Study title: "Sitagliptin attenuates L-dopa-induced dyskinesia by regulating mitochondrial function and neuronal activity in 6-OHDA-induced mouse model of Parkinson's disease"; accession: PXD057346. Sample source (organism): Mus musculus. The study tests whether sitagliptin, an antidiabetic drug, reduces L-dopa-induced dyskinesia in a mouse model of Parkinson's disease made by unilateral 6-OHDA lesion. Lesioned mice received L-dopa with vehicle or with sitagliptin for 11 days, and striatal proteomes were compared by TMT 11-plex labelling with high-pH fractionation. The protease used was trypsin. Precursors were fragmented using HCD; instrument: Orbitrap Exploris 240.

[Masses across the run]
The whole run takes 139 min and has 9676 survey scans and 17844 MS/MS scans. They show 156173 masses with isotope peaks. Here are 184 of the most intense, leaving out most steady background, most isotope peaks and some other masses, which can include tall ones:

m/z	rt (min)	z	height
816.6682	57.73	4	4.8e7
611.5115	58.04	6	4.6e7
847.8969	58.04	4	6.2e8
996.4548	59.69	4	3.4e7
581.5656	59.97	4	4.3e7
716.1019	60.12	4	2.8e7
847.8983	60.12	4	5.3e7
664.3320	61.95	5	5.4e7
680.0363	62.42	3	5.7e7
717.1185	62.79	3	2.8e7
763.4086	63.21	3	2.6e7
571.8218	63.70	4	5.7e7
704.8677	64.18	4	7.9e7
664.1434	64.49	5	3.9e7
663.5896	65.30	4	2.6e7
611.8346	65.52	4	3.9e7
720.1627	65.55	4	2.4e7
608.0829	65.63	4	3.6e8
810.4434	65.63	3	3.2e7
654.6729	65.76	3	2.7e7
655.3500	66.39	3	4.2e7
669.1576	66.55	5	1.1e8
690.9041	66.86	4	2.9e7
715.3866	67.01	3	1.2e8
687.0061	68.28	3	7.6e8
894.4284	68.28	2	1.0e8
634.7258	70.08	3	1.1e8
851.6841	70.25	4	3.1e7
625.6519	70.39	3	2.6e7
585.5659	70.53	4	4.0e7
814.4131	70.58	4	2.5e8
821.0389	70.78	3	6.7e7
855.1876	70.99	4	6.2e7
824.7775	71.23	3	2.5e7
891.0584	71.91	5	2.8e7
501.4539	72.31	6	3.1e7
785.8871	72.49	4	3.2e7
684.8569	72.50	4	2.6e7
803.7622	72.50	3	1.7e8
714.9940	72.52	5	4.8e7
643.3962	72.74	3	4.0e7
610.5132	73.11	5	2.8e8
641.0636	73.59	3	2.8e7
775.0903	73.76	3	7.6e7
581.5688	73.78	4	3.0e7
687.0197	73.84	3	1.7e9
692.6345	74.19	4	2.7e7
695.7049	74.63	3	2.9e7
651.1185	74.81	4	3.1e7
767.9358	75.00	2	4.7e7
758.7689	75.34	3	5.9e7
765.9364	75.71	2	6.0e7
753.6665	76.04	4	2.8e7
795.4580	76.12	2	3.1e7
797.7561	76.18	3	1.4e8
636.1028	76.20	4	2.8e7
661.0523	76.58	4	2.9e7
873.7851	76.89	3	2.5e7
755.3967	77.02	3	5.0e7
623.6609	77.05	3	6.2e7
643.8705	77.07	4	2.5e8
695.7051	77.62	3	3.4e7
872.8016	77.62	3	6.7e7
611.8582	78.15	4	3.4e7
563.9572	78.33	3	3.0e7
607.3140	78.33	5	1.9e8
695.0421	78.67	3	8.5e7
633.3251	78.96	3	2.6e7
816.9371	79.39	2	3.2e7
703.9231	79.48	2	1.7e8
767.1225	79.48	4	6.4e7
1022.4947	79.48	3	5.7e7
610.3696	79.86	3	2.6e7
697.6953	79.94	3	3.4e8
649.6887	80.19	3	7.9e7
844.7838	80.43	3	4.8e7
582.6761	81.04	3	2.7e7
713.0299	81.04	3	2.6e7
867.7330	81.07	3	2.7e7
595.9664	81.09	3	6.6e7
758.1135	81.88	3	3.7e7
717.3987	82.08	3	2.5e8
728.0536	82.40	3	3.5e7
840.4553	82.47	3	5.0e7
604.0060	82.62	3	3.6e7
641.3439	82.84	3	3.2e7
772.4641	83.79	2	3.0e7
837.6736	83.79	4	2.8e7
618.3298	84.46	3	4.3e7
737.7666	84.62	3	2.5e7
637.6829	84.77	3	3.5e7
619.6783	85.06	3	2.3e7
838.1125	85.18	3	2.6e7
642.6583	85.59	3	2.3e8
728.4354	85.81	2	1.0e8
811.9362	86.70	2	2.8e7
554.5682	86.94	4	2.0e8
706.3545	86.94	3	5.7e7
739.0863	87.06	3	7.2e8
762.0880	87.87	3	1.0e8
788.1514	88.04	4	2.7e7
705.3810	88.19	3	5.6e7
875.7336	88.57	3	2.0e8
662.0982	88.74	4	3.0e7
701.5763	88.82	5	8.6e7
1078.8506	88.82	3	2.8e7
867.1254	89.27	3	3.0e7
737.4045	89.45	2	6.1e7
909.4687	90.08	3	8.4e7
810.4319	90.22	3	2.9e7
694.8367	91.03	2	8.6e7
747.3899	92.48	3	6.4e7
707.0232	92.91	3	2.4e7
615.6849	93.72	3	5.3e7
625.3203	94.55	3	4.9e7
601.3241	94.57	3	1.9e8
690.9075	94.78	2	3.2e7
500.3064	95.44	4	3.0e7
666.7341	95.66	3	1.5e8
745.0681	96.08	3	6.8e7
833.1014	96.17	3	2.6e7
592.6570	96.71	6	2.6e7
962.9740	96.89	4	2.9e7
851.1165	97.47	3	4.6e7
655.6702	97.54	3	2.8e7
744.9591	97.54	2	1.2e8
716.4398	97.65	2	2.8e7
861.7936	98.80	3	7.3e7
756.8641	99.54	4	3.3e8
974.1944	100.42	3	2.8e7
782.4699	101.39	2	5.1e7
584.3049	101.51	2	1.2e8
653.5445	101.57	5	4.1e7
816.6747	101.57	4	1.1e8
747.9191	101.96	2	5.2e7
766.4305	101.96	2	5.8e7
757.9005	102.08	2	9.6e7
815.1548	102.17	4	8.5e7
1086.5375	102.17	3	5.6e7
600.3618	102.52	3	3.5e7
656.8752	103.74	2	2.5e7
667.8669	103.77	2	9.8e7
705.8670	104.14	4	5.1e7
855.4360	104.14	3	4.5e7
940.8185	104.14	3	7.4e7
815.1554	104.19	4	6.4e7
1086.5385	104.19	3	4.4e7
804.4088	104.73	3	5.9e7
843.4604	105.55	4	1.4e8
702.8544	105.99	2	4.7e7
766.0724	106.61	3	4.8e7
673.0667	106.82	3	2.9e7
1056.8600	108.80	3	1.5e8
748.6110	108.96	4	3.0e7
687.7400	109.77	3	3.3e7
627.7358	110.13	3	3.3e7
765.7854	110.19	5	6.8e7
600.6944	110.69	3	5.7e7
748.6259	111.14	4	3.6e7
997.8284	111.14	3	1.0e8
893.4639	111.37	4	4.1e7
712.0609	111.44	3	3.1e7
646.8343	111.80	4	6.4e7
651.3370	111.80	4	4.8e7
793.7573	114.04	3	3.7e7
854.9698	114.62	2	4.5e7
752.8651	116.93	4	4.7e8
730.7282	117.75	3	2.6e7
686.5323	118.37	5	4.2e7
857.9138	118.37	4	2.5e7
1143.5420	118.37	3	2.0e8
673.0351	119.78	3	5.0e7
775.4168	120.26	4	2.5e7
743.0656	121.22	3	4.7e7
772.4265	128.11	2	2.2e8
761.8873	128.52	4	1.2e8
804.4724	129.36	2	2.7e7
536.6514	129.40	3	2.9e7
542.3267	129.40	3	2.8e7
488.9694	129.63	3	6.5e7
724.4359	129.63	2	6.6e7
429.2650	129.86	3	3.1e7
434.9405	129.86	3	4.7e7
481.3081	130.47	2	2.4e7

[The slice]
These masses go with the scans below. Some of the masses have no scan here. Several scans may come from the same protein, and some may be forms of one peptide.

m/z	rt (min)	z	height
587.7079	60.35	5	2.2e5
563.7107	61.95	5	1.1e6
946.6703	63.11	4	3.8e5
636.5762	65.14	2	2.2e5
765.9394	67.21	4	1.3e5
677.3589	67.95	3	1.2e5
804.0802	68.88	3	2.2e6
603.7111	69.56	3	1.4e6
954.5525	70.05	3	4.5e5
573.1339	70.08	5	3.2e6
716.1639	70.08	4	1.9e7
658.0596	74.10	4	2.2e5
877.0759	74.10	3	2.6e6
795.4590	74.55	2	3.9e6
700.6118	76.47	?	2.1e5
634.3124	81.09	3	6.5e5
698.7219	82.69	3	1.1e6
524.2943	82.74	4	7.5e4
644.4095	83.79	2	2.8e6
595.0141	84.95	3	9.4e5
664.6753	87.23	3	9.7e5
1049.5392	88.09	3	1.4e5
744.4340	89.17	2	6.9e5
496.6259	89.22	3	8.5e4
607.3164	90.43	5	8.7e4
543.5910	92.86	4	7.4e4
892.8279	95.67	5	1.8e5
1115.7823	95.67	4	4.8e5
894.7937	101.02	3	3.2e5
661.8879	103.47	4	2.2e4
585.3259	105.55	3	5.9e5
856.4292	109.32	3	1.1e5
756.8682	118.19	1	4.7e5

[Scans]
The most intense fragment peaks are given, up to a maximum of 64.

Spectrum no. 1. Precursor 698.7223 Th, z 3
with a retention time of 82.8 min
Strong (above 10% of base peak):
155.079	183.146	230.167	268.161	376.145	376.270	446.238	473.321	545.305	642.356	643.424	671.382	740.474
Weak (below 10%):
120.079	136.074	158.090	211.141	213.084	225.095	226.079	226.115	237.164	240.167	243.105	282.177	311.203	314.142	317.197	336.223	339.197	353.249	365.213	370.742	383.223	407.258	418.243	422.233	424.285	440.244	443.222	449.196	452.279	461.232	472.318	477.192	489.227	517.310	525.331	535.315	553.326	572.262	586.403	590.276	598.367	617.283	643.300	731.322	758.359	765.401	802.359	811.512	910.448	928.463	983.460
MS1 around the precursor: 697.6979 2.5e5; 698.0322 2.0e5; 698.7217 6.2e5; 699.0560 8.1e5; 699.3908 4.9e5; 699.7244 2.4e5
Identified fragments: 376.270 -> y1 +K(tmt); 473.321 -> y2 +P; 237.164 -> y2++; 586.403 -> y3 +L; 643.424 -> y4 +G; 740.474 -> y5 +P; 370.742 -> y5++; 811.512 -> y6 +A; 268.161 -> b3 +IGP; 452.279 -> b5 +IA; 553.326 -> b6 +T; 765.401 -> b8 +PD; 928.463 -> b9 +Y; 535.315 -> b6-H2O; 910.448 -> b9-H2O; 240.167 -> a3; 424.285 -> a5; 525.331 -> a6; 155.079 -> internal GP; 183.146 -> internal PI-CO; 211.141 -> internal PI; 213.084 -> internal PD; 226.115 -> internal APG; 243.105 -> internal QN; 282.177 -> internal PIA; 314.142 -> internal QNA; 339.197 -> internal GPIA; 365.213 -> internal PGLP; 376.145 -> internal PDY; 383.223 -> internal PIAT; 477.192 -> internal TPDY; 489.227 -> internal PDYI; 617.283 -> internal PDYIQ; 731.322 -> internal PDYIQN; 136.074 -> immonium Y; 230.167 -> tag ion
Peptide call: IGPIATPDYIQNAPGLPK(tmt)
Reliability: confident

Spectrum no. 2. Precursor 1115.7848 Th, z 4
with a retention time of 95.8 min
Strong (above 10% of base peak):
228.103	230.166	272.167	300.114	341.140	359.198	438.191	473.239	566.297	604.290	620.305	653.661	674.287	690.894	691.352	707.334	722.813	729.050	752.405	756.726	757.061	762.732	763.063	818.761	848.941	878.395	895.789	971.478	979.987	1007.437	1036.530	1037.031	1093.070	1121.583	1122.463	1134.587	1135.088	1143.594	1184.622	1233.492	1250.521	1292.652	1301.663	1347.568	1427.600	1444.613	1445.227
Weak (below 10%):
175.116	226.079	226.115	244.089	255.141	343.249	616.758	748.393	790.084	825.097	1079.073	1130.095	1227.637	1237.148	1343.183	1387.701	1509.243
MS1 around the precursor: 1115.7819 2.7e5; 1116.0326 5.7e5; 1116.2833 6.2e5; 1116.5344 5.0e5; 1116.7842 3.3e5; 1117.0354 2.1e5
Identified fragments: 175.116 -> y1 +R; 272.167 -> y2 +P; 359.198 -> y3 +S; 473.239 -> y4 +N; 620.305 -> y5 +F; 707.334 -> y6 +S; 878.395 -> y8 +GN; 1007.437 -> y9 +E; 1122.463 -> y10 +D; 1250.521 -> y11 +Q; 1347.568 -> y12 +P; 674.287 -> y12++; 1444.613 -> y13 +P; 722.813 -> y13++; 343.249 -> b1 +(tmt)-L; 752.405 -> b4 +FFD; 690.894 -> b7++ +K(tmt)RD; 848.941 -> b10++ +NSD; 566.297 -> b10+++; 979.987 -> b12++ +FD; 653.661 -> b12+++; 1036.530 -> b13++ +L; 691.352 -> b13+++; 1093.070 -> b14++ +L; 729.050 -> b14+++; 1143.594 -> b15++ +T; 762.732 -> b15+++; 255.141 -> y2-NH3; 1233.492 -> y11-NH3; 616.758 -> y11-H2O++; 1427.600 -> y13-NH3; 971.478 -> b12-NH3++; 1134.587 -> b15-H2O++; 1135.088 -> b15-NH3++; 1184.622 -> b16-NH3++; 1227.637 -> b17-H2O++; 1292.652 -> b18-NH3++; 1343.183 -> b19-NH3++; 226.079 -> internal NE-H2O; 226.115 -> internal PQ; 244.089 -> internal NE; 341.140 -> internal NEP; 438.191 -> internal NEPP; 230.166 -> tag ion; 763.063 -> b15+++ 13C; 1037.031 -> b13++ 13C
Peptide call: (tmt)-LFFDK(tmt)RDNSDFDLLTVSETANEPPQDEGNSFNSPR
Reliability: confident

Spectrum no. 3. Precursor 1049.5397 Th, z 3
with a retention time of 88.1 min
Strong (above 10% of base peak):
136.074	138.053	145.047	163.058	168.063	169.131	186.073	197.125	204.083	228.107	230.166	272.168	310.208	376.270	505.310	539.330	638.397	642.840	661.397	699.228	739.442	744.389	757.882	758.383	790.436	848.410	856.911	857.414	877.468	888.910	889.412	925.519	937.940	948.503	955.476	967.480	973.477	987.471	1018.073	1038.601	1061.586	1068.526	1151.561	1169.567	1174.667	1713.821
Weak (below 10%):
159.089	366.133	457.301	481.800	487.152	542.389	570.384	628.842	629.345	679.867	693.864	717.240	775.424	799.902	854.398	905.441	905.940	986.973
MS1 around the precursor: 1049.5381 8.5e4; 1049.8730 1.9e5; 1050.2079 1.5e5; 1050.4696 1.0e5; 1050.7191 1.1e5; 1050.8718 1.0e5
Identified fragments: 376.270 -> y1 +K(tmt); 505.310 -> y2 +E; 661.397 -> y4 +GV; 790.436 -> y5 +E; 877.468 -> y6 +S; 948.503 -> y7 +A; 1061.586 -> y8 +I; 1174.667 -> y9 +I; 457.301 -> b2 +(tmt)-AR; 570.384 -> b3 +I; 642.840 -> b9++; 757.882 -> b11++ +TE; 888.910 -> b13++ +M(ox)D; 986.973 -> b15++ +PV; 542.389 -> a3; 310.208 -> internal PVI; 136.074 -> immonium Y; 230.166 -> tag ion; 758.383 -> b11++ 13C; 889.412 -> b13++ 13C
Peptide call: (tmt)-ARIPFYGSYTEM(ox)DPVIIASEGVEK(tmt)
Reliability: confident

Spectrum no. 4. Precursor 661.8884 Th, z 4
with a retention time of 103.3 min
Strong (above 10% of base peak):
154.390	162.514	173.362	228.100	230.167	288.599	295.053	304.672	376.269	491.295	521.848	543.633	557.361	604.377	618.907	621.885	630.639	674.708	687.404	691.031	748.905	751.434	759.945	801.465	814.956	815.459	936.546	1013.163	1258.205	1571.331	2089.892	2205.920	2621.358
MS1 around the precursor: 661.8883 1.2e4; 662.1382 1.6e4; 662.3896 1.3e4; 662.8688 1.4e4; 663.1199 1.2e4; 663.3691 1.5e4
Identified fragments: 376.269 -> y1 +K(tmt); 491.295 -> y2 +D; 604.377 -> y3 +L; 521.848 -> b6++; 557.361 -> b7++ +A; 621.885 -> b8++ +E; 687.404 -> b9++ +M; 751.434 -> b10++ +Q; 815.459 -> b11++ +Q; 230.167 -> tag ion
Peptide call: (tmt)-AGLLTK(tmt)AEMQQILQGLDK(tmt)
Reliability: probable

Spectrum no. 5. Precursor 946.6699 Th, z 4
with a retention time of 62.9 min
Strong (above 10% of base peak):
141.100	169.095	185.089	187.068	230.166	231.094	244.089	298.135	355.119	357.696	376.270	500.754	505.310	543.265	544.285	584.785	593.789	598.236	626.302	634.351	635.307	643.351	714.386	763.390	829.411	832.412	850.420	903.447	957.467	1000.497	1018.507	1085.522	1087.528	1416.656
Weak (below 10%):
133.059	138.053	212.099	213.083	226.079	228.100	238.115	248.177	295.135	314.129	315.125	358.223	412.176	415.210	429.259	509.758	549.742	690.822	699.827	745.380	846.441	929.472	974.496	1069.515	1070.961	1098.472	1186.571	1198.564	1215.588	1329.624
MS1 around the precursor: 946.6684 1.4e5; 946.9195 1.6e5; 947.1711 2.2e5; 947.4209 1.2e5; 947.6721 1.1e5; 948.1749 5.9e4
Identified fragments: none
Peptide call: no confident match

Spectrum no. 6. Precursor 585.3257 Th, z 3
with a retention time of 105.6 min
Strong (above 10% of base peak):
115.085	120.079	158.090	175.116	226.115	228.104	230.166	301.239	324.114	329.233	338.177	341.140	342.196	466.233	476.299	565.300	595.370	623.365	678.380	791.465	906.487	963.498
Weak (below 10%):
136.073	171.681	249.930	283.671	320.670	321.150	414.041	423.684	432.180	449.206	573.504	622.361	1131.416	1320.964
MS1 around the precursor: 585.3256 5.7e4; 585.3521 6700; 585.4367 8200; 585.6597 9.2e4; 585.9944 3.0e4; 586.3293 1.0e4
Identified fragments: 175.116 -> y1 +R; 338.177 -> y2 +Y; 466.233 -> y3 +Q; 565.300 -> y4 +V; 678.380 -> y5 +L; 791.465 -> y6 +L; 906.487 -> y7 +D; 329.233 -> b1 +(tmt)-V; 476.299 -> b2 +F; 623.365 -> b3 +F; 963.498 -> b6 +PQD; 158.090 -> y1-NH3; 321.150 -> y2-NH3; 449.206 -> y3-NH3; 301.239 -> a1; 595.370 -> a3; 226.115 -> internal PQ; 341.140 -> internal PQD; 342.196 -> internal DLL; 120.079 -> immonium F; 136.073 -> immonium Y; 230.166 -> tag ion
Peptide call: (tmt)-VFFPQDLLVQYR
Reliability: confident

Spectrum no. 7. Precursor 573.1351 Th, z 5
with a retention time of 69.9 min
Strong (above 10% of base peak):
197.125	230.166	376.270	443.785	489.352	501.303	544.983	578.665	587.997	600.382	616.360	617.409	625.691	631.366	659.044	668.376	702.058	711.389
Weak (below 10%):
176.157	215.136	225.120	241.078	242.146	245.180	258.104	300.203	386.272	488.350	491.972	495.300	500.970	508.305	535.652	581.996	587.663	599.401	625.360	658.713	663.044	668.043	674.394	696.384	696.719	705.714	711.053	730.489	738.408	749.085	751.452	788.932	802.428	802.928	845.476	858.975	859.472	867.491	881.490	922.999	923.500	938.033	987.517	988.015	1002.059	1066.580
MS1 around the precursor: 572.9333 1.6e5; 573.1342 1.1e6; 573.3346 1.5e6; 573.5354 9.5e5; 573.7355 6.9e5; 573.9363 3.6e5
Identified fragments: 376.270 -> y1 +K(tmt); 489.352 -> y2 +L; 245.180 -> y2++; 617.409 -> y3 +Q; 730.489 -> y4 +I; 386.272 -> b3++ +(tmt)-ALK(tmt); 443.785 -> b4++ +D; 508.305 -> b5++ +E; 751.452 -> b7++ +EK(tmt); 501.303 -> b7+++; 544.983 -> b8+++ +M; 881.490 -> b9++ +E; 587.997 -> b9+++; 938.033 -> b10++ +L; 625.691 -> b10+++; 1002.059 -> b11++ +Q; 668.376 -> b11+++; 1066.580 -> b12++ +E; 711.389 -> b12+++; 749.085 -> b13+++ +I; 599.401 -> y3-H2O; 600.382 -> y3-NH3; 242.146 -> internal LQ; 258.104 -> internal QE; 230.166 -> tag ion
Peptide call: (tmt)-ALK(tmt)DEEK(tmt)MELQEIQLK(tmt)
Reliability: confident

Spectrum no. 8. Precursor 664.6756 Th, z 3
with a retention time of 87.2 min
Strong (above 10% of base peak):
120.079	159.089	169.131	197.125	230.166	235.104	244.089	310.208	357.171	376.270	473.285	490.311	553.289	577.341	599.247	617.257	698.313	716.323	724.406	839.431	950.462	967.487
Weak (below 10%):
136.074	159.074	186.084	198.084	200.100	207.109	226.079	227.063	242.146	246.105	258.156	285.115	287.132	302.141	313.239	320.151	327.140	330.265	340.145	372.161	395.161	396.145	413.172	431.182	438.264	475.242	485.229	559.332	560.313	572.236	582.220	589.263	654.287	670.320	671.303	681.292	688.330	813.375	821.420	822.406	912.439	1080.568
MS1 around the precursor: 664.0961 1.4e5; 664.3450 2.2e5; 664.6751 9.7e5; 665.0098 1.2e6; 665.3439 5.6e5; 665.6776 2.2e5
Identified fragments: 376.270 -> y1 +K(tmt); 490.311 -> y2 +N; 577.341 -> y3 +S; 724.406 -> y4 +F; 839.431 -> y5 +D; 967.487 -> y6 +Q; 1080.568 -> y7 +L; 246.105 -> b3 +SGT; 431.182 -> b5 +GQ; 617.257 -> b6 +W; 716.323 -> b7 +V; 813.375 -> b8 +P; 912.439 -> b9 +V; 473.285 -> y2-NH3; 559.332 -> y3-H2O; 560.313 -> y3-NH3; 821.420 -> y5-H2O; 822.406 -> y5-NH3; 950.462 -> y6-NH3; 475.242 -> y6-H2O++; 285.115 -> b4-H2O; 413.172 -> b5-H2O; 599.247 -> b6-H2O; 698.313 -> b7-H2O; 589.263 -> a6; 688.330 -> a7; 159.074 -> internal GT; 169.131 -> internal VP-CO; 186.084 -> internal GQ; 197.125 -> internal VP; 207.109 -> internal FS-CO; 235.104 -> internal FS; 242.146 -> internal LQ; 244.089 -> internal QD; 287.132 -> internal TGQ; 310.208 -> internal PVL; 357.171 -> internal LQD; 372.161 -> internal GQW; 438.264 -> internal PVLQ; 553.289 -> internal PVLQD; 120.079 -> immonium F; 159.089 -> immonium W; 230.166 -> tag ion
Peptide call: SGTGQWVPVLQDFSNK(tmt)
Reliability: confident

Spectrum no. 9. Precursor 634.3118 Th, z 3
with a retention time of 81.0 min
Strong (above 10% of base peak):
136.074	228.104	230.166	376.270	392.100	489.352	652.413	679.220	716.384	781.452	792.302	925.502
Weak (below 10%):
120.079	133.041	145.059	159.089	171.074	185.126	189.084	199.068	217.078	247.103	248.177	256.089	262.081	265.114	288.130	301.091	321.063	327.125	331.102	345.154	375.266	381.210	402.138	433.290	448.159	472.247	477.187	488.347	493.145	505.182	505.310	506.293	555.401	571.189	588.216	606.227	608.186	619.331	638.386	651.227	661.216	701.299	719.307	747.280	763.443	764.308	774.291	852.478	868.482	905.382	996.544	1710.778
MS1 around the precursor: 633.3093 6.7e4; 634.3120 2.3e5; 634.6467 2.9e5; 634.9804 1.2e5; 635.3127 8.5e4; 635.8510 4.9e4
Identified fragments: 376.270 -> y1 +K(tmt); 489.352 -> y2 +L; 652.413 -> y3 +Y; 781.452 -> y4 +E; 868.482 -> y5 +S; 925.502 -> y6 +G; 996.544 -> y7 +A; 288.130 -> b2 +WT; 448.159 -> b3 +C(cam); 608.186 -> b4 +C(cam); 679.220 -> b5 +A; 792.302 -> b6 +L; 905.382 -> b7 +L; 763.443 -> y4-H2O; 661.216 -> b5-H2O; 774.291 -> b6-H2O; 651.227 -> a5; 764.308 -> a6; 145.059 -> internal GS; 185.126 -> internal AL; 189.084 -> internal SE-CO; 199.068 -> internal SE-H2O; 217.078 -> internal SE; 262.081 -> internal TC(cam); 321.063 -> internal C(cam)C(cam); 345.154 -> internal C(cam)AL; 392.100 -> internal C(cam)C(cam)A; 493.145 -> internal TC(cam)C(cam)A; 505.182 -> internal C(cam)C(cam)AL; 133.041 -> immonium C(cam); 136.074 -> immonium Y; 159.089 -> immonium W; 230.166 -> tag ion
Peptide call: WTC(cam)C(cam)ALLAGSEYLK(tmt)
Reliability: confident

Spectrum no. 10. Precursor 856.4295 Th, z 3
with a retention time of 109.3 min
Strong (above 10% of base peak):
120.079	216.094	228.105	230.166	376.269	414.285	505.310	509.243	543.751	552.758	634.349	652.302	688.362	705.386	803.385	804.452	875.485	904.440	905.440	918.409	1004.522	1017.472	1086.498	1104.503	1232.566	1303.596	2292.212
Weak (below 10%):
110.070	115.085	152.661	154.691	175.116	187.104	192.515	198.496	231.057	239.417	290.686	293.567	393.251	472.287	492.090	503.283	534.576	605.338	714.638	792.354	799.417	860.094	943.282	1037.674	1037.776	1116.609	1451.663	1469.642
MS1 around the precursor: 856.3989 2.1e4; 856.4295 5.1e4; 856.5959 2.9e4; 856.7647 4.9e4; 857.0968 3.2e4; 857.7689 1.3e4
Identified fragments: 376.269 -> y1 +K(tmt); 505.310 -> y2 +E; 634.349 -> y3 +E; 705.386 -> y4 +A; 804.452 -> y5 +V; 875.485 -> y6 +A; 1004.522 -> y7 +E; 472.287 -> b2 +(tmt)-LE; 688.362 -> b4 +SE; 803.385 -> b5 +D; 918.409 -> b6 +D; 1017.472 -> b7 +V; 1232.566 -> b9 +SQ; 1303.596 -> b10 +A; 1104.503 -> y18-NH3++; 1086.498 -> b8-H2O; 187.104 -> internal VS; 216.094 -> internal SQ; 231.057 -> internal DD; 120.079 -> immonium F; 230.166 -> tag ion
Peptide call: (tmt)-LESEDDVSQAFLEAVAEEK(tmt)
Reliability: confident

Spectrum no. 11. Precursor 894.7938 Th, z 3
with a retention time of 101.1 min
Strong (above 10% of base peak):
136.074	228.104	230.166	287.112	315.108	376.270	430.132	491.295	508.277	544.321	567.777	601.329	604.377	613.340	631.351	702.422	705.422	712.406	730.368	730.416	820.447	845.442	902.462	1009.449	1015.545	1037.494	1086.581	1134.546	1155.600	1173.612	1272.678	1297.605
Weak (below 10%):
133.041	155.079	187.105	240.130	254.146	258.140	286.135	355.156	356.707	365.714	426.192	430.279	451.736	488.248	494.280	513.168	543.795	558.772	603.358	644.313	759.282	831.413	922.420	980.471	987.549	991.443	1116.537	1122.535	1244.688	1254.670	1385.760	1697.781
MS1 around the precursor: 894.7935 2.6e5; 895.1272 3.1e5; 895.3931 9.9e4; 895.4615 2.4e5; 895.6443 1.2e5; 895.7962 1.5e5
Identified fragments: 376.270 -> y1 +K(tmt); 491.295 -> y2 +D; 604.377 -> y3 +L; 705.422 -> y4 +T; 820.447 -> y5 +D; 980.471 -> y6 +C(cam); 1037.494 -> y7 +G; 1134.546 -> y8 +P; 567.777 -> y8++; 1297.605 -> y9 +Y; 430.279 -> b2 +(tmt)-SI; 544.321 -> b3 +N; 631.351 -> b4 +S; 730.416 -> b5 +V; 845.442 -> b6 +D; 902.462 -> b7 +G; 1015.545 -> b8 +L; 1086.581 -> b9 +A; 1173.612 -> b10 +S; 1272.678 -> b11 +V; 1385.760 -> b12 +L; 1116.537 -> y8-H2O; 558.772 -> y8-H2O++; 613.340 -> b4-H2O; 712.406 -> b5-H2O; 1155.600 -> b10-H2O; 1254.670 -> b11-H2O; 603.358 -> a4; 702.422 -> a5; 987.549 -> a8; 1244.688 -> a11; 155.079 -> internal PG; 187.105 -> internal SV; 240.130 -> internal ASV-H2O; 258.140 -> internal ASV; 286.135 -> internal DGL; 315.108 -> internal PGC(cam); 430.132 -> internal PGC(cam)D; 133.041 -> immonium C(cam); 136.074 -> immonium Y; 230.166 -> tag ion
Peptide call: (tmt)-SINSVDGLASVLYPGC(cam)DTLDK(tmt)
Reliability: confident

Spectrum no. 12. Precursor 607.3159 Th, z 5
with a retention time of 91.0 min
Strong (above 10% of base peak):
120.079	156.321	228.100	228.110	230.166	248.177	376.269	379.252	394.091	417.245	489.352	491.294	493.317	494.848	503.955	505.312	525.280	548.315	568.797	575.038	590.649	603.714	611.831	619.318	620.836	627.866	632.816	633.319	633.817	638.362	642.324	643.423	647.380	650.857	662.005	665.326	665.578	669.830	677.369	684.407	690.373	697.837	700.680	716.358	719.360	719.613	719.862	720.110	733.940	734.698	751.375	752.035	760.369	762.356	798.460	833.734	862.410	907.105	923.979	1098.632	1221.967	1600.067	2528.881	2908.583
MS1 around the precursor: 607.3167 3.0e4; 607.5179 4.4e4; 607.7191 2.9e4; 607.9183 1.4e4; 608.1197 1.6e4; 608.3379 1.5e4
Identified fragments: none
Peptide call: no peptide assigned

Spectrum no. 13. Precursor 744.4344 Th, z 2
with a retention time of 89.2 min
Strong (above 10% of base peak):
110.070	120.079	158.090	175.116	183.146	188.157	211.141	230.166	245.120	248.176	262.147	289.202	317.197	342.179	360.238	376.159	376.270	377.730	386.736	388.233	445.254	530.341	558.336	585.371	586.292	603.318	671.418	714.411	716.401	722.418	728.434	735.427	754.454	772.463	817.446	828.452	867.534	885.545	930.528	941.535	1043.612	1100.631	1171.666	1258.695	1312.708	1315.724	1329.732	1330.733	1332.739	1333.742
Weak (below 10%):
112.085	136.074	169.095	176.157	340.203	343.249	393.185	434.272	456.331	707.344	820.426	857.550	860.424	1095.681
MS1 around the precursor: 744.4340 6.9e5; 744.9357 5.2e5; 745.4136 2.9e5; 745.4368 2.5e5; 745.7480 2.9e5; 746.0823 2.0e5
Identified fragments: 175.116 -> y1 +R; 262.147 -> y2 +S; 393.185 -> y3 +M; 603.318 -> y5 +PI; 716.401 -> y6 +L; 817.446 -> y7 +T; 930.528 -> y8 +L; 1043.612 -> y9 +I; 1100.631 -> y10 +G; 1171.666 -> y11 +A; 317.197 -> b1 +(tmt)-S; 388.233 -> b2 +A; 445.254 -> b3 +G; 558.336 -> b4 +I; 671.418 -> b5 +L; 772.463 -> b6 +T; 885.545 -> b7 +L; 1095.681 -> b9 +PI; 158.090 -> y1-NH3; 245.120 -> y2-NH3; 376.159 -> y3-NH3; 586.292 -> y5-NH3; 754.454 -> b6-H2O; 867.534 -> b7-H2O; 289.202 -> a1; 360.238 -> a2; 530.341 -> a4; 857.550 -> a7; 735.427 -> p-H2O++; 183.146 -> internal LP-CO; 211.141 -> internal LP; 342.179 -> internal PIM; 112.085 -> immonium R-NH3; 230.166 -> tag ion
Peptide call: (tmt)-SAGILTLPIMSR
Reliability: confident

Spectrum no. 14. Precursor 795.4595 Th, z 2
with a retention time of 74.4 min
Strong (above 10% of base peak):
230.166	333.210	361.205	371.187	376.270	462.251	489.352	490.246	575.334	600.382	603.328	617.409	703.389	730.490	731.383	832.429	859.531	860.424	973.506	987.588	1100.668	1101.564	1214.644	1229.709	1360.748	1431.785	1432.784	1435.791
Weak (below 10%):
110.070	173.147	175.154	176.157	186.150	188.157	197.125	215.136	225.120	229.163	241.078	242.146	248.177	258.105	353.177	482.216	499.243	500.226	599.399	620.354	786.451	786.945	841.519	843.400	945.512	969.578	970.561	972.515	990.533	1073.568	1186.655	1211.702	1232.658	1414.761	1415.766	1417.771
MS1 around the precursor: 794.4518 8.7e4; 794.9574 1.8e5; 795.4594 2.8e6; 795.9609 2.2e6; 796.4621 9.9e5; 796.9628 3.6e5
Identified fragments: 376.270 -> y1 +K(tmt); 489.352 -> y2 +L; 617.409 -> y3 +Q; 730.490 -> y4 +I; 859.531 -> y5 +E; 987.588 -> y6 +Q; 1100.668 -> y7 +L; 1229.709 -> y8 +E; 361.205 -> b1 +(tmt)-M; 490.246 -> b2 +E; 603.328 -> b3 +L; 731.383 -> b4 +Q; 860.424 -> b5 +E; 973.506 -> b6 +I; 1101.564 -> b7 +Q; 1214.644 -> b8 +L; 599.399 -> y3-H2O; 600.382 -> y3-NH3; 841.519 -> y5-H2O; 969.578 -> y6-H2O; 970.561 -> y6-NH3; 1211.702 -> y8-H2O; 843.400 -> b5-NH3; 333.210 -> a1; 462.251 -> a2; 575.334 -> a3; 703.389 -> a4; 832.429 -> a5; 945.512 -> a6; 1073.568 -> a7; 1186.655 -> a8; 786.451 -> p-H2O++; 786.945 -> p-NH3++; 242.146 -> internal LQ; 258.105 -> internal QE; 353.177 -> internal ELQ-H2O; 371.187 -> internal ELQ; 499.243 -> internal QEIQ; 500.226 -> internal ELQE; 230.166 -> tag ion
Peptide call: (tmt)-MELQEIQLK(tmt)
Reliability: possible
Runners-up: (tmt)-MEIQEIQLK(tmt) (possible)

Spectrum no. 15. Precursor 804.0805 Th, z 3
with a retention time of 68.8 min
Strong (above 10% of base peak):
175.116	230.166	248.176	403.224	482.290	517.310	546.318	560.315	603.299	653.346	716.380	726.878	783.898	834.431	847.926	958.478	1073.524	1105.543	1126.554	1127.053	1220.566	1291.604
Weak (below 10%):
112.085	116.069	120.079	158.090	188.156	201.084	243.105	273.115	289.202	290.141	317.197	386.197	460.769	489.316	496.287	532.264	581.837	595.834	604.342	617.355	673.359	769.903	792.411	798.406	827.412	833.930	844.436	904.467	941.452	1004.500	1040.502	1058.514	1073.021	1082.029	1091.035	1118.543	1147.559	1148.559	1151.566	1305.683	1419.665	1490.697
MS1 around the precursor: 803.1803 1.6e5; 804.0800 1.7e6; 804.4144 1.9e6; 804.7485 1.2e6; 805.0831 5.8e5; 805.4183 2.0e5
Identified fragments: 175.116 -> y1 +R; 532.264 -> y4 +DLE; 603.299 -> y5 +A; 716.380 -> y6 +I; 844.436 -> y7 +Q; 958.478 -> y8 +N; 726.878 -> b11++; 783.898 -> b12++ +N; 847.926 -> b13++ +Q; 904.467 -> b14++ +I; 1118.543 -> b18++; 158.090 -> y1-NH3; 827.412 -> y7-NH3; 941.452 -> y8-NH3; 798.406 -> p-NH3+++; 273.115 -> internal SAN; 112.085 -> immonium R-NH3; 230.166 -> tag ion
Peptide call: (tmt)-HSLQELEEVSANQIADLER
Reliability: likely

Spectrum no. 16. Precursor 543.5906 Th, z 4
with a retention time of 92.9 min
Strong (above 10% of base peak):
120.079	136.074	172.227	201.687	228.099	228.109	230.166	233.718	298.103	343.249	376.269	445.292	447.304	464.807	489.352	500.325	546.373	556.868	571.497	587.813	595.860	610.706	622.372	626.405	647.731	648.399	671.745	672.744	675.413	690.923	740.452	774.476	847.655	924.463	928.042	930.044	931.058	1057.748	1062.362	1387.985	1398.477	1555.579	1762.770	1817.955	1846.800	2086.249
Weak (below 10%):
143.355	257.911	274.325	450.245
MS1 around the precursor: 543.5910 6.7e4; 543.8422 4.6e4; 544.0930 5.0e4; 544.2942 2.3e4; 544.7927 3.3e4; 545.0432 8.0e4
Identified fragments: 376.269 -> y1 +K(tmt); 489.352 -> y2 +L; 546.373 -> y3 +G; 675.413 -> y4 +E; 774.476 -> y5 +V; 622.372 -> y9++; 343.249 -> b1 +(tmt)-L; 464.807 -> b4++ +LK(tmt)D; 500.325 -> b5++ +A; 556.868 -> b6++ +L; 626.405 -> b7-NH3++; 690.923 -> b8-NH3++; 740.452 -> b9-NH3++; 230.166 -> tag ion
Peptide call: (tmt)-LLK(tmt)DALREVEGLK(tmt)
Reliability: confident

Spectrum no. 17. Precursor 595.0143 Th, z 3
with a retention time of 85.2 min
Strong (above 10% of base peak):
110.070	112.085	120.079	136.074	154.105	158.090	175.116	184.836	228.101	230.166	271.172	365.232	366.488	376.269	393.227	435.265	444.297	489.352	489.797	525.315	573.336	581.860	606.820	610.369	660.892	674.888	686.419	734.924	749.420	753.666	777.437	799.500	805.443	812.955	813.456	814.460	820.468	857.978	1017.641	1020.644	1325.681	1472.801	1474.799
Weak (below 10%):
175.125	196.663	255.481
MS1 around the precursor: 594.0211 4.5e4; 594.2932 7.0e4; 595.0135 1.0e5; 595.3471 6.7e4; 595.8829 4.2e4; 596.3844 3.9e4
Identified fragments: 175.116 -> y1 +R; 435.265 -> y3 +FI; 805.443 -> y7; 393.227 -> b1 +(tmt)-Y; 489.797 -> b4++ +LK(tmt)D; 525.315 -> b5++ +A; 581.860 -> b6++ +I; 610.369 -> b7++ +G; 674.888 -> b8++ +E; 158.090 -> y1-NH3; 271.172 -> y2-NH3; 365.232 -> a1; 112.085 -> immonium R-NH3; 120.079 -> immonium F; 136.074 -> immonium Y; 230.166 -> tag ion
Peptide call: (tmt)-YLK(tmt)DAIGEFIR
Reliability: confident

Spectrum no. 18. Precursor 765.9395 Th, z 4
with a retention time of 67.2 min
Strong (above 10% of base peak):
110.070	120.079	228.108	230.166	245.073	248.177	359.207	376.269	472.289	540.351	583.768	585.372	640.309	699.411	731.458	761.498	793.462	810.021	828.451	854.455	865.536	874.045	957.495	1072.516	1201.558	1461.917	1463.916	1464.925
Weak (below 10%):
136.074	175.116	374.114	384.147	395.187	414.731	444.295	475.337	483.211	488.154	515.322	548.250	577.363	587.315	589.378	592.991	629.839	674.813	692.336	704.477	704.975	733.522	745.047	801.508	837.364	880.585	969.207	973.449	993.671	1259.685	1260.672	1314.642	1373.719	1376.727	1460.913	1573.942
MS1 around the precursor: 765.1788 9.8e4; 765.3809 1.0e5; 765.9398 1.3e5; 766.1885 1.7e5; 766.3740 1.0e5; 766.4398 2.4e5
Identified fragments: 376.269 -> y1 +K(tmt); 733.522 -> y2 +K(tmt); 880.585 -> y3 +F; 993.671 -> y4 +I; 704.477 -> y6++ +GK(tmt); 761.498 -> y7++ +N; 810.021 -> y8++ +P; 540.351 -> y8+++; 874.045 -> y9++ +Q; 359.207 -> b1 +(tmt)-E; 472.289 -> b2 +I; 585.372 -> b3 +L; 699.411 -> b4 +N; 828.451 -> b5 +E; 957.495 -> b6 +E; 1072.516 -> b7 +D; 1201.558 -> b8 +E; 1314.642 -> b9 +I; 801.508 -> y8-NH3++; 865.536 -> y9-NH3++; 444.295 -> a2; 245.073 -> internal ED; 374.114 -> internal EED; 488.154 -> internal NEED; 120.079 -> immonium F; 230.166 -> tag ion; 704.975 -> y6++ 13C
Peptide call: (tmt)-EILNEEDEIQPNGK(tmt)IFK(tmt)K(tmt)
Reliability: confident

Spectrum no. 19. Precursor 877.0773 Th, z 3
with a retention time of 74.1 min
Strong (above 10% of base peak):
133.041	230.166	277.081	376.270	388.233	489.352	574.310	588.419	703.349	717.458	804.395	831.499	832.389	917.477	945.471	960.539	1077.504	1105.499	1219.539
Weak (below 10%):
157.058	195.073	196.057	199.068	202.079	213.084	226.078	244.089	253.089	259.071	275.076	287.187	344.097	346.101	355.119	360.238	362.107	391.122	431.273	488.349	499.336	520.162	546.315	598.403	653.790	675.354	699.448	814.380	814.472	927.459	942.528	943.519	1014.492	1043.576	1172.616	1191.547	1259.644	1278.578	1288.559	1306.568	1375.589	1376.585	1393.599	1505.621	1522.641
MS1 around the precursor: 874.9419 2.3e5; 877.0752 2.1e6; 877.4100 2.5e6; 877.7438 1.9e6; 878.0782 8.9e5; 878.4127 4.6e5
Identified fragments: 376.270 -> y1 +K(tmt); 489.352 -> y2 +L; 588.419 -> y3 +V; 717.458 -> y4 +E; 831.499 -> y5 +N; 960.539 -> y6 +E; 287.187 -> b1 +(tmt)-G; 388.233 -> b2 +T; 574.310 -> b3 +W; 703.349 -> b4 +E; 832.389 -> b5 +E; 945.471 -> b6 +L; 1105.499 -> b7 +C(cam); 1219.539 -> b8 +N; 1306.568 -> b9 +S; 1393.599 -> b10 +S; 1522.641 -> b11 +E; 699.448 -> y4-H2O; 814.472 -> y5-NH3; 942.528 -> y6-H2O; 943.519 -> y6-NH3; 1043.576 -> y7-CH4SO; 1172.616 -> y8-CH4SO; 1259.644 -> y9-CH4SO; 814.380 -> b5-H2O; 927.459 -> b6-H2O; 1288.559 -> b9-H2O; 1375.589 -> b10-H2O; 1376.585 -> b10-NH3; 1505.621 -> b11-NH3; 360.238 -> a2; 546.315 -> a3; 675.354 -> a4; 804.395 -> a5; 917.477 -> a6; 1077.504 -> a7; 1191.547 -> a8; 1278.578 -> a9; 202.079 -> internal NS; 226.078 -> internal EN-H2O; 244.089 -> internal EN; 259.071 -> internal EM(ox)-H2O; 275.076 -> internal C(cam)N; 277.081 -> internal EM(ox); 344.097 -> internal C(cam)NS-H2O; 362.107 -> internal C(cam)NS; 391.122 -> internal M(ox)EN; 520.162 -> internal EM(ox)EN; 133.041 -> immonium C(cam); 230.166 -> tag ion
Peptide call: (tmt)-GTWEELC(cam)NSSEM(ox)ENEVLK(tmt)
Reliability: confident

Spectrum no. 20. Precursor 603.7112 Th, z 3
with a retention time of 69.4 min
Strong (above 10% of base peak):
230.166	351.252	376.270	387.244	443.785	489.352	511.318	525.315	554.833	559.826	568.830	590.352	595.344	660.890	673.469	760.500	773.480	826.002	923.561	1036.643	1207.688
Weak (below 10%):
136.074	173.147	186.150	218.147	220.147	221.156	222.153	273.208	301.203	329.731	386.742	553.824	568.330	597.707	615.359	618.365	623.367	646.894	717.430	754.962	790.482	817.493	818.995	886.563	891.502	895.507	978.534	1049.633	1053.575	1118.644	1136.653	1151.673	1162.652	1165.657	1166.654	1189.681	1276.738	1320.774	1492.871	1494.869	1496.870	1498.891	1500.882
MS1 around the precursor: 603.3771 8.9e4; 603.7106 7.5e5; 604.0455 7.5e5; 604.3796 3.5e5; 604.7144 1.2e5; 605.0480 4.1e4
Identified fragments: 376.270 -> y1 +K(tmt); 489.352 -> y2 +I; 673.469 -> y4 +AL; 760.500 -> y5 +S; 923.561 -> y6 +Y; 1036.643 -> y7 +L; 1151.673 -> y8 +D; 754.962 -> y9++ +K(tmt); 301.203 -> b1 +(tmt)-A; 329.731 -> b2++ +K(tmt); 773.480 -> b3 +D; 387.244 -> b3++; 886.563 -> b4 +L; 443.785 -> b4++; 525.315 -> b5++ +Y; 1136.653 -> b6 +S; 568.830 -> b6++; 1207.688 -> b7 +A; 1320.774 -> b8 +L; 660.890 -> b8++; 717.430 -> b9++ +I; 1118.644 -> b6-H2O; 559.826 -> b6-H2O++; 1189.681 -> b7-H2O; 595.344 -> b7-H2O++; 273.208 -> a1; 597.707 -> p-H2O+++; 136.074 -> immonium Y; 230.166 -> tag ion
Peptide call: (tmt)-AK(tmt)DLYSALIK(tmt)
Reliability: confident

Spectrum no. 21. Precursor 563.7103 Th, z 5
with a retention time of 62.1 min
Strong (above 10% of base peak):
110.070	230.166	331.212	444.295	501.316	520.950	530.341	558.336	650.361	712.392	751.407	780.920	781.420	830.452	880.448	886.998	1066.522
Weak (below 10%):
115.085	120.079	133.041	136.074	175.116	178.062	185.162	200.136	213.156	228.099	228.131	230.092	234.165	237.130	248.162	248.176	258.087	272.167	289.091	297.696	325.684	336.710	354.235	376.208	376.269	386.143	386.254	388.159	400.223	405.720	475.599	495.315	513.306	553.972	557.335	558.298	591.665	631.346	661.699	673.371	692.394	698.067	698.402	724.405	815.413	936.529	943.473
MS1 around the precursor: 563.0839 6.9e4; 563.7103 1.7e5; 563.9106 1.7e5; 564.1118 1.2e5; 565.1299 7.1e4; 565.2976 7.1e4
Identified fragments: 175.116 -> y1 +R; 272.167 -> y2 +P; 400.223 -> y3 +Q; 513.306 -> y4 +L; 650.361 -> y5 +H; 325.684 -> y5++; 751.407 -> y6 +T; 376.208 -> y6++; 880.448 -> y7 +E; 1066.522 -> y8 +W; 712.392 -> y9++ +K(tmt); 780.920 -> y10++ +H; 520.950 -> y10+++; 830.452 -> y11++ +V; 553.972 -> y11+++; 886.998 -> y12++ +I; 591.665 -> y12+++; 936.529 -> y13++ +V; 331.212 -> b1 +(tmt)-T; 444.295 -> b2 +I; 501.316 -> b3 +G; 558.336 -> b4 +G; 815.413 -> b6 +PC(cam); 943.473 -> b7 +Q; 530.341 -> a4; 185.162 -> internal VI-CO; 200.136 -> internal QV-CO; 213.156 -> internal VI; 228.131 -> internal QV; 230.092 -> internal PC(cam)-CO; 237.130 -> internal VH; 258.087 -> internal PC(cam); 289.091 -> internal C(cam)Q; 386.143 -> internal PC(cam)Q; 388.159 -> internal C(cam)QV; 495.315 -> internal HK(tmt); 673.371 -> internal K(tmt)WE; 110.070 -> immonium H; 133.041 -> immonium C(cam); 230.166 -> tag ion; 781.420 -> y10++ 13C
Peptide call: (tmt)-TIGGPC(cam)QVIVHK(tmt)WETHLQPR
Reliability: confident

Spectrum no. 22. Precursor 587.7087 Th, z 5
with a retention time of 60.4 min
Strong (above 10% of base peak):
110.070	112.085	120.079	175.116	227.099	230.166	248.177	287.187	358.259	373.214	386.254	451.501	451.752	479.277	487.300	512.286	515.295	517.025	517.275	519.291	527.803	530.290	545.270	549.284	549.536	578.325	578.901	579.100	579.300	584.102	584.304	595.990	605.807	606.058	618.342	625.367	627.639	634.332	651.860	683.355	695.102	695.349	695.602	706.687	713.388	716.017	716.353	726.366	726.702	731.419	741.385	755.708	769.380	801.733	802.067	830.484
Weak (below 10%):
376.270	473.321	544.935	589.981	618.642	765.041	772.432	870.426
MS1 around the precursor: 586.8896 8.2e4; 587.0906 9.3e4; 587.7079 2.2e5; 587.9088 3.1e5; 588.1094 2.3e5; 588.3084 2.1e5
Identified fragments: 175.116 -> y1 +R; 373.214 -> y3 +PT; 479.277 -> y8++; 527.803 -> y9++ +P; 578.325 -> y10++ +T; 651.860 -> y11++ +F; 287.187 -> b1 +(tmt)-G; 386.254 -> b2 +V; 515.295 -> b3 +E; 741.385 -> b5 +PE; 870.426 -> b6 +E; 544.935 -> b12+++; 627.639 -> b14+++ +FT; 716.017 -> b17+++ +PPA; 765.041 -> b18+++ +F; 512.286 -> y4-NH3; 625.367 -> y5-NH3; 772.432 -> y6-NH3; 519.291 -> y9-NH3++; 358.259 -> a2; 487.300 -> a3; 713.388 -> a5; 584.102 -> p-H2O^5; 584.304 -> p-NH3^5; 227.099 -> internal EP; 112.085 -> immonium R-NH3; 120.079 -> immonium F; 230.166 -> tag ion; 545.270 -> b12+++ 13C; 716.353 -> b17+++ 13C
Peptide call: (tmt)-GVEPEEFDRTSRFTPPAFIRPTR
Reliability: confident

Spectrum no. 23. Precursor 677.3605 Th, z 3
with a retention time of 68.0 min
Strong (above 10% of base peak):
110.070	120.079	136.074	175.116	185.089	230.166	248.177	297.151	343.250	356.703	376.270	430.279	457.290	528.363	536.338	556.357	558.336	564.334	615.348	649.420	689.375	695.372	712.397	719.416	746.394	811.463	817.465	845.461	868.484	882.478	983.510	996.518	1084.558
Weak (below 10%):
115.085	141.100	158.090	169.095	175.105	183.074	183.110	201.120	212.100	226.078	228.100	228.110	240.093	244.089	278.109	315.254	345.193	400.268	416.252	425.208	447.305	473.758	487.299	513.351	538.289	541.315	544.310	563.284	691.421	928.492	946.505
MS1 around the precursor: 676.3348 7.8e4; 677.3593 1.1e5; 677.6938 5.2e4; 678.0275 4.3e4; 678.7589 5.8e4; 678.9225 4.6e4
Identified fragments: 175.116 -> y1 +R; 416.252 -> y3 +QL; 544.310 -> y4 +Q; 615.348 -> y5 +A; 712.397 -> y6 +P; 356.703 -> y6++; 811.463 -> y7 +V; 868.484 -> y8 +G; 983.510 -> y9 +D; 1084.558 -> y10 +T; 343.250 -> b1 +(tmt)-L; 430.279 -> b2 +S; 558.336 -> b3 +Q; 689.375 -> b4 +M; 746.394 -> b5 +G; 845.461 -> b6 +V; 946.505 -> b7 +T; 158.090 -> y1-NH3; 695.372 -> y6-NH3; 541.315 -> b3-NH3; 928.492 -> b7-H2O; 315.254 -> a1; 817.465 -> a6; 297.151 -> internal PAQ; 425.208 -> internal PAQQ; 538.289 -> internal PAQQL; 230.166 -> tag ion
Peptide call: (tmt)-LSQMGVTTDGVPAQQLR
Reliability: confident

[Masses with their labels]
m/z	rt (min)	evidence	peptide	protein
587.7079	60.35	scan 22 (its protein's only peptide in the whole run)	(tmt)-GVEPEEFDRTSRFTPPAFIRPTR	Phf24 (rests on one peptide)
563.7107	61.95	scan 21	(tmt)-TIGGPC(cam)QVIVHK(tmt)WETHLQPR	Gpcpd1
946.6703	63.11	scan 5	unlabelled	-
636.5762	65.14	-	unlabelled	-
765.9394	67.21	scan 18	(tmt)-EILNEEDEIQPNGK(tmt)IFK(tmt)K(tmt)	Acsl3
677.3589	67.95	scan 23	(tmt)-LSQMGVTTDGVPAQQLR	Syngap1
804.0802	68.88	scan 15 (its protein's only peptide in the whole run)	(tmt)-HSLQELEEVSANQIADLER (uncertain)	Cux2, if the peptide is right (rests on one peptide)
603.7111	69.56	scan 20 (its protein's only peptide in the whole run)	(tmt)-AK(tmt)DLYSALIK(tmt)	Zmpste24 (rests on one peptide)
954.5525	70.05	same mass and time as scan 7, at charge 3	(tmt)-ALK(tmt)DEEK(tmt)MELQEIQLK(tmt)	Tpm3
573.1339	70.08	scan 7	(tmt)-ALK(tmt)DEEK(tmt)MELQEIQLK(tmt)	Tpm3
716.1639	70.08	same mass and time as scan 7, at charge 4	(tmt)-ALK(tmt)DEEK(tmt)MELQEIQLK(tmt)	Tpm3
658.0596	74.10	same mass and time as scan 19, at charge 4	(tmt)-GTWEELC(cam)NSSEM(ox)ENEVLK(tmt)	Acsl3
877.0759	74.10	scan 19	(tmt)-GTWEELC(cam)NSSEM(ox)ENEVLK(tmt)	Acsl3
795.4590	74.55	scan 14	(tmt)-MELQEIQLK(tmt) (I or L uncertain)	Tpm3 (or a close relative)
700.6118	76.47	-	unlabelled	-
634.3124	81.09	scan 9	WTC(cam)C(cam)ALLAGSEYLK(tmt)	Eif3d
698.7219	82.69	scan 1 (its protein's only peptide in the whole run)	IGPIATPDYIQNAPGLPK(tmt)	Acss2 (rests on one peptide)
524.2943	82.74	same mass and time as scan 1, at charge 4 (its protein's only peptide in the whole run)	IGPIATPDYIQNAPGLPK(tmt)	Acss2 (rests on one peptide)
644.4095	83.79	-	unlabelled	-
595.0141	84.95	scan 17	(tmt)-YLK(tmt)DAIGEFIR	Syngap1
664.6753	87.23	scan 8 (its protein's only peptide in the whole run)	SGTGQWVPVLQDFSNK(tmt)	Itfg1 (rests on one peptide)
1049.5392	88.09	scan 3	(tmt)-ARIPFYGSYTEM(ox)DPVIIASEGVEK(tmt)	Srp54
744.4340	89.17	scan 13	(tmt)-SAGILTLPIMSR	Gpcpd1
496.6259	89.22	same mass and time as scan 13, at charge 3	(tmt)-SAGILTLPIMSR	Gpcpd1
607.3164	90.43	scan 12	unlabelled	-
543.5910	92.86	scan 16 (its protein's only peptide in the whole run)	(tmt)-LLK(tmt)DALREVEGLK(tmt)	Arhgef2 (rests on one peptide)
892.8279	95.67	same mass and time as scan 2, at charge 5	(tmt)-LFFDK(tmt)RDNSDFDLLTVSETANEPPQDEGNSFNSPR	Eif3d
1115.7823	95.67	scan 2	(tmt)-LFFDK(tmt)RDNSDFDLLTVSETANEPPQDEGNSFNSPR	Eif3d
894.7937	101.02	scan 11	(tmt)-SINSVDGLASVLYPGC(cam)DTLDK(tmt)	Acsl3
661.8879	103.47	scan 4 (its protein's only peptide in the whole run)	(tmt)-AGLLTK(tmt)AEMQQILQGLDK(tmt)	Asl (rests on one peptide)
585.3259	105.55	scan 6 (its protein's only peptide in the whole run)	(tmt)-VFFPQDLLVQYR	Tefm (rests on one peptide)
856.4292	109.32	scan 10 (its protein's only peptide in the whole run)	(tmt)-LESEDDVSQAFLEAVAEEK(tmt)	Mylk (rests on one peptide)
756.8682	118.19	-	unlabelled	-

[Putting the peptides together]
- Scans 2 and 9: 2 peptides of Eukaryotic translation initiation factor 3 subunit D (Eif3d, O70194). These scans cover residues 276-310 and 435-448 of its 548 residues.
- Scans 7 and 14: 2 peptides of Tropomyosin alpha-3 chain (Tpm3, P21107). These scans cover residues 135-150 of its 285 residues. 1 of the peptides could also come from a close relative.
- Scans 11, 18 and 19: 3 peptides of Fatty acid CoA ligase Acsl3 (Acsl3, Q9CZW4). These scans cover residues 70-90, 109-126 and 643-660 of its 720 residues.
- Scans 13 and 21: 2 peptides of Glycerophosphocholine phosphodiesterase GPCPD1 (Gpcpd1, Q8C0L9). These scans cover residues 78-97 and 271-282 of its 675 residues.
- Scans 17 and 23: 2 peptides of Ras/Rap GTPase-activating protein SynGAP (Syngap1, F6SEU4). These scans cover residues 505-515 and 906-922 of its 1340 residues.